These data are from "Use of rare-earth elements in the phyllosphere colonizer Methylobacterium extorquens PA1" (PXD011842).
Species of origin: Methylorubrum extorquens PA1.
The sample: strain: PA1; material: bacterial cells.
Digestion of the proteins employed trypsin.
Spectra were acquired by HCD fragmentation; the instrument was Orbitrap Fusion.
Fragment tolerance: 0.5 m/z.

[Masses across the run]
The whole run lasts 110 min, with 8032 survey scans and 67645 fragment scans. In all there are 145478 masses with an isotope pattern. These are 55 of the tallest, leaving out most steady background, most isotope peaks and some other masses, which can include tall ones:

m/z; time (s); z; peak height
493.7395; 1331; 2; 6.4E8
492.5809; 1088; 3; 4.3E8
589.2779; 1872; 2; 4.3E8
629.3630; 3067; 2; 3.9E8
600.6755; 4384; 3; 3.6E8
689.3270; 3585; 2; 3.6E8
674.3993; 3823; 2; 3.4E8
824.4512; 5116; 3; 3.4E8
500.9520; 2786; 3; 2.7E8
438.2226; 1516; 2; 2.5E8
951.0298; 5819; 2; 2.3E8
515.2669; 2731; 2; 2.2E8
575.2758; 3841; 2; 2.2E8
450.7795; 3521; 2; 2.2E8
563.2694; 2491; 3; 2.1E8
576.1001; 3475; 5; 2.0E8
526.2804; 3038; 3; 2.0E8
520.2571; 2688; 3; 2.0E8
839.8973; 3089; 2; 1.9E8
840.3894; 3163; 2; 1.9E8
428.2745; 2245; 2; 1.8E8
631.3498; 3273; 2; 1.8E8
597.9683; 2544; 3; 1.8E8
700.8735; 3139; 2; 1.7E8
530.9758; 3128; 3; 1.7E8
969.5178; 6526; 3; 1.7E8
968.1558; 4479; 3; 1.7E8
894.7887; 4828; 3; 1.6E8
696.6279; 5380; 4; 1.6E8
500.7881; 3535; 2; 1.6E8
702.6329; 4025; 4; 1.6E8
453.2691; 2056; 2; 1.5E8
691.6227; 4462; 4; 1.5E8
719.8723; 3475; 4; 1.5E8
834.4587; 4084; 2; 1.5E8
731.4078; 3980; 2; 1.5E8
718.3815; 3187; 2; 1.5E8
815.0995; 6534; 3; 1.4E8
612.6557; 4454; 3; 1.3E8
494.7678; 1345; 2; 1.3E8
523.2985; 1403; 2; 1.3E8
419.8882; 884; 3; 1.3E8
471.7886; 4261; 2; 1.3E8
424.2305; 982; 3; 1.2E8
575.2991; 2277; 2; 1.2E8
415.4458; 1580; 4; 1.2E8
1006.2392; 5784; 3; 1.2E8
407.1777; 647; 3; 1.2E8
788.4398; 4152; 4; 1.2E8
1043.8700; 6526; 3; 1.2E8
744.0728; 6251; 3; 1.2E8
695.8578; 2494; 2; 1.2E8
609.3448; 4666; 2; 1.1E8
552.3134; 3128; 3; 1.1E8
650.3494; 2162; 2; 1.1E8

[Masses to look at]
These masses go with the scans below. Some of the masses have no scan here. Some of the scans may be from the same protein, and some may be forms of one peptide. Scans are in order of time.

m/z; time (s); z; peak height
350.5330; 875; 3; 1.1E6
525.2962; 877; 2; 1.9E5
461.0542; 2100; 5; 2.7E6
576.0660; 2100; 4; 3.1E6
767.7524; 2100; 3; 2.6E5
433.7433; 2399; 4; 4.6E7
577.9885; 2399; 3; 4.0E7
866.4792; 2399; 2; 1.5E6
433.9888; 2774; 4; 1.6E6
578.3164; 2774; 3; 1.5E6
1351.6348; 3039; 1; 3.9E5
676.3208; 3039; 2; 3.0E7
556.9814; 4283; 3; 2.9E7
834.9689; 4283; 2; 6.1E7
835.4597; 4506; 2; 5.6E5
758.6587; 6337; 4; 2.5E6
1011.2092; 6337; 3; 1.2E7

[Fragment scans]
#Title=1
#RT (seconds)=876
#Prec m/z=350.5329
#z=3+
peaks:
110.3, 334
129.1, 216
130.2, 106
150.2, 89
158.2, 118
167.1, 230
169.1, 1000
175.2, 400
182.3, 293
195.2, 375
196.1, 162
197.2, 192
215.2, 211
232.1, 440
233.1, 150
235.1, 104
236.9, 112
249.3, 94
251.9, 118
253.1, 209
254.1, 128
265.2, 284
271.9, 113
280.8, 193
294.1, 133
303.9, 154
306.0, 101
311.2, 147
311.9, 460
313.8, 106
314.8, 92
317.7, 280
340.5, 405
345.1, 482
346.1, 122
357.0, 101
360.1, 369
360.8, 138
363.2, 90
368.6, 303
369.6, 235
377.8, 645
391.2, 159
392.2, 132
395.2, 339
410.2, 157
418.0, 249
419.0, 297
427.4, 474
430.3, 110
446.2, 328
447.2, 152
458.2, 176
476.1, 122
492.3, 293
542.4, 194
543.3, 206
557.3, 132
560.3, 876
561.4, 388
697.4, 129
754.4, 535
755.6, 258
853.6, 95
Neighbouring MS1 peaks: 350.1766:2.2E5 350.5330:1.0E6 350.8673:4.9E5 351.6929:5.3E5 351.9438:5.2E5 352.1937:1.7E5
Best candidate: VPVGHNTLGR (0.99)
Source protein: ATP synthase subunit beta (atpD, A0A1S1P256, Methylorubrum extorquens)
Labelled peaks:
- 110.3: imm(H)
- 169.1: a2
- 175.2: y1
- 197.2: b2
- 232.1: y2
- 280.8: y5^2+
- 377.8: y7^2+
- 410.2: b8^2+
- 427.4: y8^2+
- 446.2: y4
- 543.3: y5-NH3
- 560.3: y5
- 561.4: y5 iso1
- 697.4: y6
- 754.4: y7
- 755.6: y7 iso1
- 853.6: y8

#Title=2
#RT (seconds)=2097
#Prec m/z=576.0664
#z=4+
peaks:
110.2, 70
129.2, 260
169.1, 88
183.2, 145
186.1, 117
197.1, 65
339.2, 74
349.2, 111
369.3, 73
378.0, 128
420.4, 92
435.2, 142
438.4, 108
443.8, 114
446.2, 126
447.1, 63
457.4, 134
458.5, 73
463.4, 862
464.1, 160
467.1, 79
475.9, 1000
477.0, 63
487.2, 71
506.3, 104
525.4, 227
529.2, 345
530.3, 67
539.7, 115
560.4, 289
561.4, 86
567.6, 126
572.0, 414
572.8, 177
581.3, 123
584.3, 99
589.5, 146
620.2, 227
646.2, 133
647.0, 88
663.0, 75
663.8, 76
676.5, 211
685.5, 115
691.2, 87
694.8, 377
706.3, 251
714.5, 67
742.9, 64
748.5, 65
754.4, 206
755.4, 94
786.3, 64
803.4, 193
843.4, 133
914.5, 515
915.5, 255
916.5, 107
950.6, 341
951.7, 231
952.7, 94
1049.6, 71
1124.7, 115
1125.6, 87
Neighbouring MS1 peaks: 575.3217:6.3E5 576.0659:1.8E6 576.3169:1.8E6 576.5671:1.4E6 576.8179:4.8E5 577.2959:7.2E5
Against scan 1, this peptide measures about 1251.66 Da heavier. Shared peaks include that scan's y4, y5, y7 and y7^2+.
Best candidate: GQEVRDTGAPIKVPVGHNTLGR (0.99)
Source protein: ATP synthase subunit beta (atpD, A0A1S1P256, Methylorubrum extorquens)
Labelled peaks:
- 110.2: imm(H)
- 169.1: b2-NH3
- 186.1: b2
- 349.2: y6^2+
- 378.0: y7^2+
- 446.2: y4
- 463.4: y13^3+
- 475.9: y9^2+
- 487.2: y14^3+
- 506.3: b10^2+ or y15^3+
- 525.4: y10^2+
- 539.7: y16^3+
- 560.4: y5
- 561.4: y5 iso1
- 572.0: parent-H2O^4+
- 589.5: y11^2+
- 646.2: y12^2+
- 663.0: y19^3+
- 676.5: b13^2+
- 685.5: b6 or y13-H2O^2+
- 694.8: y13^2+
- 706.3: y20^3+
- 754.4: y7
- 755.4: y7 iso1
- 786.3: b7
- 803.4: b16^2+
- 843.4: b8
- 914.5: b9
- 915.5: b9 iso1
- 950.6: y9
- 951.7: y9 iso1
- 1049.6: y10
- 1124.7: b11
- 1125.6: b11 iso1

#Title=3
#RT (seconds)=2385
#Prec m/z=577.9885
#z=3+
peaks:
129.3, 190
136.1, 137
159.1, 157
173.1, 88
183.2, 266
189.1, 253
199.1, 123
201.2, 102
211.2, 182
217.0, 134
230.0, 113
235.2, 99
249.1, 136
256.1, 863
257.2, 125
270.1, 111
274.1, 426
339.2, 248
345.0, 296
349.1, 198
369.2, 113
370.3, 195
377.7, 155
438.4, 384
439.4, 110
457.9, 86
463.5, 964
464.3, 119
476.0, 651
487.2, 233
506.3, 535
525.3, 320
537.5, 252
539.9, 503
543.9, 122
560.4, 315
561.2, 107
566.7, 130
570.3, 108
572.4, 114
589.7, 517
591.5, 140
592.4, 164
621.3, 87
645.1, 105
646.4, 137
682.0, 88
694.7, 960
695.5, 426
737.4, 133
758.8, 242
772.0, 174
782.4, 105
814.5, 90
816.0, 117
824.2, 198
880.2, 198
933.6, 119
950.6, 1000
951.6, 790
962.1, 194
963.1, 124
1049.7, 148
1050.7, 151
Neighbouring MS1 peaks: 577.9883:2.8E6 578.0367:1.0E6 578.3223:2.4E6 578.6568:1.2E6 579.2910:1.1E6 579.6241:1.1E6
Relative to scan 2, the neutral mass is about 569.29 Da lighter. Recurring here: scan 2's y7^2+, y9, y9^2+, y10, y10^2+, y11^2+, y14^3+ and y16^3+. Shifted by that mass: scan 2's b7 to 217.0 (b2 here), b8 to 274.1 (b3 here).
Best candidate: DTGAPIKVPVGHNTLGR (0.99)
Source protein: ATP synthase subunit beta (atpD, A0A1S1P256, Methylorubrum extorquens)
Labelled peaks:
- 173.1: y3^2+ or b4^2+
- 189.1: a2
- 199.1: b2-H2O
- 217.0: b2
- 256.1: b3-H2O
- 274.1: b3
- 345.0: b4 or y3
- 377.7: y7^2+
- 463.5: y13^3+ or b14^3+
- 476.0: y9^2+
- 487.2: y14^3+
- 506.3: y15^3+
- 525.3: y10^2+
- 539.9: y16^3+
- 560.4: y5
- 561.2: y5 iso1
- 589.7: y11^2+
- 694.7: y13^2+ or b14^2+
- 737.4: y7-NH3
- 758.8: y15^2+
- 782.4: b8
- 950.6: y9
- 1049.7: y10

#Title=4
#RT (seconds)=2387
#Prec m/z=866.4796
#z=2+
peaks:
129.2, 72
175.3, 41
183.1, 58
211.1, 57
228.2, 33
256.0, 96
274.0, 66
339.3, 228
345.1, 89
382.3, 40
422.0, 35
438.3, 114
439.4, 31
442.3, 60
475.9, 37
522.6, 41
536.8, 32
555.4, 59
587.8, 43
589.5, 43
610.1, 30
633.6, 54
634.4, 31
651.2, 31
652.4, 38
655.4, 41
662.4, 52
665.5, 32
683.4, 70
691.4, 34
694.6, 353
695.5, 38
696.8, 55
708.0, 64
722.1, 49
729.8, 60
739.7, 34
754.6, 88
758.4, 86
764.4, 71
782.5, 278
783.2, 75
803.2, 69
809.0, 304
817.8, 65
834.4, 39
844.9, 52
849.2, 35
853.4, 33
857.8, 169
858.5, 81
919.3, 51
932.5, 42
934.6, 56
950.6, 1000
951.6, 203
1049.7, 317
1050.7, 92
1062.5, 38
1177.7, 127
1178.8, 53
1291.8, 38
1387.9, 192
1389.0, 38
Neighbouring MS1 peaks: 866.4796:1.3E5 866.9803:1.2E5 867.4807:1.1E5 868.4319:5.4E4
The same neutral mass as scan 3, at another charge and at about the same time. The peaks in common include that scan's b3, b8, y9, y9^2+, y10, y11^2+ and y15^2+.
Best candidate: DTGAPIKVPVGHNTLGR (0.99)
Source protein: ATP synthase subunit beta (atpD, A0A1S1P256, Methylorubrum extorquens)
Labelled peaks:
- 175.3: y1
- 256.0: b3-H2O
- 274.0: b3
- 345.1: b4 or y3
- 442.3: b5
- 475.9: y9^2+
- 555.4: b6
- 589.5: y11^2+
- 655.4: a7
- 665.5: b7-H2O
- 683.4: b7
- 694.6: y13^2+ or b14^2+
- 754.6: y7
- 758.4: y15^2+
- 764.4: b8-H2O
- 782.5: b8
- 809.0: y16^2+
- 853.4: y8
- 857.8: parent-H2O^2+
- 932.5: y9-H2O
- 950.6: y9
- 951.6: y9 iso1
- 1049.7: y10
- 1050.7: y10 iso1
- 1177.7: y11
- 1178.8: y11 iso1
- 1387.9: y13
- 1389.0: y13 iso1

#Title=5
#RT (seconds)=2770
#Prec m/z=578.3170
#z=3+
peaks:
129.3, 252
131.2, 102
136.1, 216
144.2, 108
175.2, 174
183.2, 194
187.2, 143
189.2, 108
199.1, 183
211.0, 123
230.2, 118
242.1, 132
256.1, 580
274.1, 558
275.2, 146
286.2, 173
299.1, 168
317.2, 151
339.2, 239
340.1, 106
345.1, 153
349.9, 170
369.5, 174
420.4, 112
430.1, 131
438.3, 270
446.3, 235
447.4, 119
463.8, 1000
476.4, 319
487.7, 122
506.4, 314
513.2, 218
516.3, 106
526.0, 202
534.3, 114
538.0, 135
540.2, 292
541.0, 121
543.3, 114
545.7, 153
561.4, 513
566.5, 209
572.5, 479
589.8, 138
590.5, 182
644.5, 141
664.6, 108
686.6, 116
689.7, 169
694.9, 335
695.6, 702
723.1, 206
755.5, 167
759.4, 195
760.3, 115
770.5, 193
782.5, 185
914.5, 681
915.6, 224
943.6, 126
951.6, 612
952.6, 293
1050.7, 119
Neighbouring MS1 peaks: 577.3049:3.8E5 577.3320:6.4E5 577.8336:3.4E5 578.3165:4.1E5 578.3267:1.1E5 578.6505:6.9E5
Compared with scan 4, this peptide measures about 0.98 Da heavier. Shared peaks include that scan's b3, b8, y1 and y11^2+.
Best candidate: DTGAPIKVPVGHN(deam)TLGR (0.95)
Source protein: ATP synthase subunit beta (atpD, A0A1S1P256, Methylorubrum extorquens)
Labelled peaks:
- 175.2: y1
- 189.2: a2
- 199.1: b2-H2O
- 256.1: b3-H2O
- 274.1: b3
- 345.1: b4 or y3
- 349.9: y6^2+
- 446.3: y4
- 463.8: y13^3+ or b14^3+
- 476.4: y9^2+
- 506.4: y15^3+
- 526.0: y10^2+
- 540.2: y16^3+
- 543.3: y5-H2O
- 561.4: y5
- 572.5: parent-H2O^3+
- 589.8: y11^2+
- 644.5: b13^2+
- 694.9: b14^2+ or y13^2+
- 755.5: y7
- 759.4: y15^2+
- 782.5: b8
- 951.6: y9
- 952.6: y9 iso1
- 1050.7: y10

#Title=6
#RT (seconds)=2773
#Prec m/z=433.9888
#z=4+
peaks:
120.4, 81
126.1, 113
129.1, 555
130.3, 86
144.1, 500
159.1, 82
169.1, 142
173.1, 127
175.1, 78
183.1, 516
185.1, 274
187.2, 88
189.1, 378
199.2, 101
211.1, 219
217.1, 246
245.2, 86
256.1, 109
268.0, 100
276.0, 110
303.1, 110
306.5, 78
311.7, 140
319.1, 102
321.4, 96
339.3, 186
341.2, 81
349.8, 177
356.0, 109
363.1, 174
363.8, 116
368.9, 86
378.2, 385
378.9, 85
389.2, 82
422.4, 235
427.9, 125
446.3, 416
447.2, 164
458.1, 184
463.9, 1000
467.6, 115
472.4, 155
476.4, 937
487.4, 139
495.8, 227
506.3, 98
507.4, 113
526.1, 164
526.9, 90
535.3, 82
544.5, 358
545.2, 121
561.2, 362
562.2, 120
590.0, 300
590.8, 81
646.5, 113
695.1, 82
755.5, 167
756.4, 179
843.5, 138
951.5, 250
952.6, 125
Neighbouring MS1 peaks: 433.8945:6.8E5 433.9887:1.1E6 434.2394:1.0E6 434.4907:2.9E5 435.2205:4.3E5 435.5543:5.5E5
Same neutral mass as scan 5, at another charge and at about the same time. The peaks in common include scan 5's y4, y5, y6^2+, y7, y9, y9^2+, y10^2+ and y11^2+.
Best candidate: DTGAPIKVPVGHN(deam)TLGR (0.98)
Source protein: ATP synthase subunit beta (atpD, A0A1S1P256, Methylorubrum extorquens)
Labelled peaks:
- 173.1: y3^2+ or b4^2+
- 175.1: y1
- 189.1: a2
- 217.1: b2
- 256.1: b3-H2O
- 349.8: y6^2+
- 378.2: y7^2+
- 427.9: y8^2+
- 446.3: y4
- 447.2: y4 iso1
- 463.9: y13^3+ or b14^3+
- 476.4: y9^2+
- 526.1: y10^2+
- 561.2: y5
- 562.2: y5 iso1
- 590.0: y11^2+
- 646.5: y12^2+
- 695.1: y13^2+ or b14^2+
- 755.5: y7
- 951.5: y9
- 952.6: y9 iso1

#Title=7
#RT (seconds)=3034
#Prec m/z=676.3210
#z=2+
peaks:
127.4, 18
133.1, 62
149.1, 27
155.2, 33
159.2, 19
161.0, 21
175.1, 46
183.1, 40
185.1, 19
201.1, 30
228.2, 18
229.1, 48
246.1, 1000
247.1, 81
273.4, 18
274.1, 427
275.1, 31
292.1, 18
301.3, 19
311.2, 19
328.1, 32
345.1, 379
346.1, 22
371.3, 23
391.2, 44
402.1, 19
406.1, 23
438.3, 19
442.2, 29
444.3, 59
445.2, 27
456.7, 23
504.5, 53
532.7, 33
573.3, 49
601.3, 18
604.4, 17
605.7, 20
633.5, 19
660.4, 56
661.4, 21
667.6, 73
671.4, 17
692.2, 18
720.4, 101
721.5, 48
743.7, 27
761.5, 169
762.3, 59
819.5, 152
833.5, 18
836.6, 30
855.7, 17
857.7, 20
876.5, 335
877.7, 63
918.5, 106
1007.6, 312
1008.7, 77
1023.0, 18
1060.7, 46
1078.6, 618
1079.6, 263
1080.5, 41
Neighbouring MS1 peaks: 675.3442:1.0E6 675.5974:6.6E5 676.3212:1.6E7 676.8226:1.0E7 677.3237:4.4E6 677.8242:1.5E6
Best candidate: C(cam)IAMDTSEGLVR (0.99)
Source protein: ATP synthase subunit beta (atpD, A0A1S1P256, Methylorubrum extorquens)
Labelled peaks:
- 133.1: a1
- 175.1: y1
- 246.1: a2
- 274.1: b2 or y2
- 345.1: b3
- 444.3: y4
- 504.5: y9^2+
- 660.4: y6
- 661.4: y6 iso1
- 761.5: y7
- 762.3: y7 iso1
- 876.5: y8
- 877.7: y8 iso1
- 1007.6: y9
- 1008.7: y9 iso1
- 1078.6: y10
- 1079.6: y10 iso1

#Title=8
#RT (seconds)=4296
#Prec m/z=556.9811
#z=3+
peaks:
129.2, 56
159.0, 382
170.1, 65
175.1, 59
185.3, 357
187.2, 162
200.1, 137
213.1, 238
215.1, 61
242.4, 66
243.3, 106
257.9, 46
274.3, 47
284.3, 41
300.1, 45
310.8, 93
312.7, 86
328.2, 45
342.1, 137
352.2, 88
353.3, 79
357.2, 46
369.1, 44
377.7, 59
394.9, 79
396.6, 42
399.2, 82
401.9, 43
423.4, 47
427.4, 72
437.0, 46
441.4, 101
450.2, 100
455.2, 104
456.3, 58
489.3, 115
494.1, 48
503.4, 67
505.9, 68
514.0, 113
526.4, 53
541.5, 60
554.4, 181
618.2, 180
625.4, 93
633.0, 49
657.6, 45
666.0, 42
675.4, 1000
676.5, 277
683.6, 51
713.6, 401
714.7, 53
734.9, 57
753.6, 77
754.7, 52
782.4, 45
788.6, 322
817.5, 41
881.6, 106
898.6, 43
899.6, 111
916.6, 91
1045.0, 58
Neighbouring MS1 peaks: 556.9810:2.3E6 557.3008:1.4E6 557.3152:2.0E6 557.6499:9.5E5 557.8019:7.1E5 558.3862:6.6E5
Best candidate: LVLEVAQQLGENTVR (0.99)
Source protein: ATP synthase subunit beta (atpD, A0A1S1P256, Methylorubrum extorquens)
Labelled peaks:
- 175.1: y1
- 185.3: a2
- 213.1: b2
- 274.3: y2
- 357.2: y3-H2O
- 394.9: y7^2+
- 441.4: b8^2+
- 450.2: y8-NH3^2+ or y8-H2O^2+
- 455.2: b4
- 489.3: y4
- 514.0: y9-H2O^2+
- 554.4: b5
- 618.2: y5
- 625.4: b6
- 675.4: y6
- 676.5: y6 iso1
- 753.6: b7
- 788.6: y7
- 881.6: b8
- 899.6: y8-NH3
- 916.6: y8

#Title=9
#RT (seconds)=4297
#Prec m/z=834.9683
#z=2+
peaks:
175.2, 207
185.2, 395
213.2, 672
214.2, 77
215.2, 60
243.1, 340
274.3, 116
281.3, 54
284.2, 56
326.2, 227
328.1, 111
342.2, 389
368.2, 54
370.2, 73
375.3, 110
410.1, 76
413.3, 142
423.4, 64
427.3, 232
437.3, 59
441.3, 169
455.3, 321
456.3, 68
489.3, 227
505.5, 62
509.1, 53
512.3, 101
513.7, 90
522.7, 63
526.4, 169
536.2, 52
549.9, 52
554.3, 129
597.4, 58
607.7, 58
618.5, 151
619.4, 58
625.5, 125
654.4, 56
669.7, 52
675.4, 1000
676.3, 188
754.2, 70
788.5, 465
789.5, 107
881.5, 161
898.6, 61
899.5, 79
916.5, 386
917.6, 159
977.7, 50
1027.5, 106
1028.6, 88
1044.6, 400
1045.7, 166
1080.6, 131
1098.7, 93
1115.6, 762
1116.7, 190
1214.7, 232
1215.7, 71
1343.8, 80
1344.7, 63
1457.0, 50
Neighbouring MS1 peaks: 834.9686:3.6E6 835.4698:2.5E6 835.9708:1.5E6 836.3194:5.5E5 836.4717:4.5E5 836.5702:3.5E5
The same neutral mass as scan 8, at another charge and at about the same time. Recurring here: that scan's b8, y1, y2, y4, y5, y6, y7 and y8.
Best candidate: LVLEVAQQLGENTVR (0.99)
Source protein: ATP synthase subunit beta (atpD, A0A1S1P256, Methylorubrum extorquens)
Labelled peaks:
- 175.2: y1
- 185.2: a2
- 213.2: b2
- 274.3: y2
- 326.2: b3
- 375.3: y3
- 427.3: a4
- 437.3: b4-H2O
- 455.3: b4
- 456.3: b4 iso1
- 489.3: y4
- 526.4: a5
- 554.3: b5
- 597.4: a6
- 618.5: y5
- 619.4: y5 iso1
- 625.5: b6
- 675.4: y6
- 676.3: y6 iso1
- 788.5: y7
- 789.5: y7 iso1
- 881.5: b8
- 898.6: y8-H2O
- 899.5: y8-NH3
- 916.5: y8
- 917.6: y8 iso1
- 977.7: b9-NH3
- 1027.5: y9-NH3
- 1028.6: y9-NH3 iso1
- 1044.6: y9
- 1045.7: y9 iso1
- 1115.6: y10
- 1116.7: y10 iso1
- 1214.7: y11
- 1215.7: y11 iso1
- 1343.8: y12
- 1344.7: y12 iso1

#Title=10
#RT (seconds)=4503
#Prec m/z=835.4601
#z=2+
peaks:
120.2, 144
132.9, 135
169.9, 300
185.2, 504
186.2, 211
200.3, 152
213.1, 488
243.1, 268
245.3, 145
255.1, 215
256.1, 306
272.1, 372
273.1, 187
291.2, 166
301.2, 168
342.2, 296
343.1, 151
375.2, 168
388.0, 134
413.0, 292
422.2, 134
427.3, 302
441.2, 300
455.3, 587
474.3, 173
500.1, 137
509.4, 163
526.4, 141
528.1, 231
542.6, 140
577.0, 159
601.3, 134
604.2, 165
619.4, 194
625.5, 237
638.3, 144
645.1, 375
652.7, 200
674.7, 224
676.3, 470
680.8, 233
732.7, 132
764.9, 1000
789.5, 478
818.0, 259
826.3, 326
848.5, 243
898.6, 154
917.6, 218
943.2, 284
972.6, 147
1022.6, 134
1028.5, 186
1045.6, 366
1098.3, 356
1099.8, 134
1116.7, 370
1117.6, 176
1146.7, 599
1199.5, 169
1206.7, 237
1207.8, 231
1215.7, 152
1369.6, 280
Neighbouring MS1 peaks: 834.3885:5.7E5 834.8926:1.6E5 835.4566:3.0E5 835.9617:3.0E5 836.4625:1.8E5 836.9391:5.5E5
Against scan 9, the neutral mass is about 0.98 Da heavier. Shared peaks include scan 9's b2, b4, b6 and y3.
Best candidate: LVLEVAQQLGEN(deam)TVR (0.95)
Source protein: ATP synthase subunit beta (atpD, A0A1S1P256, Methylorubrum extorquens)
Labelled peaks:
- 185.2: a2
- 213.1: b2
- 256.1: y2-H2O
- 375.2: y3
- 427.3: a4
- 455.3: b4
- 526.4: a5
- 601.3: y5-H2O
- 619.4: y5
- 625.5: b6
- 676.3: y6
- 789.5: y7
- 826.3: parent-H2O^2+
- 917.6: y8
- 1045.6: y9
- 1116.7: y10
- 1117.6: y10 iso1
- 1215.7: y11

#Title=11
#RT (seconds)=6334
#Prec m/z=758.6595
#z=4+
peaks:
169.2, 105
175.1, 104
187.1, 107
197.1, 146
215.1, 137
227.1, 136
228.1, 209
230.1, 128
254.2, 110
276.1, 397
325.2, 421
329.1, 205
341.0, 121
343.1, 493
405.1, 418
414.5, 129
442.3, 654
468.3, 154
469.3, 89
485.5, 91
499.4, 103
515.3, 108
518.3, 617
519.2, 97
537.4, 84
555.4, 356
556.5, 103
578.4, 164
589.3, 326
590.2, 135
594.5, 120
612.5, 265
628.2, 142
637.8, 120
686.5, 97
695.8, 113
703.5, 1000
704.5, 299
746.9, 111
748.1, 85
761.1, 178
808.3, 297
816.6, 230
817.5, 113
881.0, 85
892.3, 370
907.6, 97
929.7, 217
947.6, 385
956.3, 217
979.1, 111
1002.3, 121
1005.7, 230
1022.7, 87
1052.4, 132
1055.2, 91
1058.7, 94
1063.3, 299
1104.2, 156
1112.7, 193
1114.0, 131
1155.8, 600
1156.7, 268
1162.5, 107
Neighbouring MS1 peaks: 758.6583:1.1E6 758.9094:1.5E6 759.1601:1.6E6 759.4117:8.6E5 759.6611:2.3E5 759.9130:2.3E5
Best candidate: ITQVIGPVVDVQFDDHLPEILNALETR (0.99)
Source protein: ATP synthase subunit beta (atpD, A0A1S1P256, Methylorubrum extorquens)
Labelled peaks:
- 175.1: y1
- 187.1: a2
- 197.1: b2-H2O
- 215.1: b2
- 276.1: y2
- 325.2: b3-H2O
- 343.1: b3
- 405.1: y3
- 442.3: b4
- 518.3: y4
- 519.2: y4 iso1
- 537.4: b5-H2O
- 555.4: b5
- 556.5: b5 iso1
- 578.4: y10^2+
- 589.3: y5
- 590.2: y5 iso1
- 612.5: b6
- 637.8: y16^3+
- 703.5: y6
- 704.5: y6 iso1
- 761.1: y13^2+
- 808.3: b8
- 816.6: y7
- 817.5: y7 iso1
- 892.3: y15^2+
- 907.6: b9
- 929.7: y8
- 956.3: y16^2+
- 1005.7: y17^2+ or b10-NH3
- 1022.7: b10
- 1052.4: b19^2+
- 1058.7: y9
- 1063.3: y18^2+
- 1112.7: y19^2+
- 1155.8: y10
- 1156.7: y10 iso1
- 1162.5: y20^2+

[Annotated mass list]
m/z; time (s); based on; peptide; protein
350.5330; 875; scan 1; VPVGHNTLGR; atpD
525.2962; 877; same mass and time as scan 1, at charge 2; VPVGHNTLGR; atpD
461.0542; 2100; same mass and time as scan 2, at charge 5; GQEVRDTGAPIKVPVGHNTLGR; atpD
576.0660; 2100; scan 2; GQEVRDTGAPIKVPVGHNTLGR; atpD
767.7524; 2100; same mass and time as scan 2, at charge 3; GQEVRDTGAPIKVPVGHNTLGR; atpD
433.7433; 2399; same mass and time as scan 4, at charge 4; DTGAPIKVPVGHNTLGR; atpD
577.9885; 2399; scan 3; DTGAPIKVPVGHNTLGR; atpD
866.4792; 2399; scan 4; DTGAPIKVPVGHNTLGR; atpD
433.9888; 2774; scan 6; DTGAPIKVPVGHN(deam)TLGR; atpD
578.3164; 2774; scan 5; DTGAPIKVPVGHN(deam)TLGR; atpD
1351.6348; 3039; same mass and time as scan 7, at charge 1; C(cam)IAMDTSEGLVR; atpD
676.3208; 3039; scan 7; C(cam)IAMDTSEGLVR; atpD
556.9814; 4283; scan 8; LVLEVAQQLGENTVR; atpD
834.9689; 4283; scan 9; LVLEVAQQLGENTVR; atpD
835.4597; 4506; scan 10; LVLEVAQQLGEN(deam)TVR; atpD
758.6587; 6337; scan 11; ITQVIGPVVDVQFDDHLPEILNALETR; atpD
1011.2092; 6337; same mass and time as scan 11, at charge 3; ITQVIGPVVDVQFDDHLPEILNALETR; atpD

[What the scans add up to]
- Scans 1, 2, 3, 4, 5, 6, 7, 8, 9, 10 and 11: 6 peptides of ATP synthase subunit beta (atpD, A0A1S1P256, Methylorubrum extorquens). These scans cover residues 17-43 and 49-97 of its 485 residues.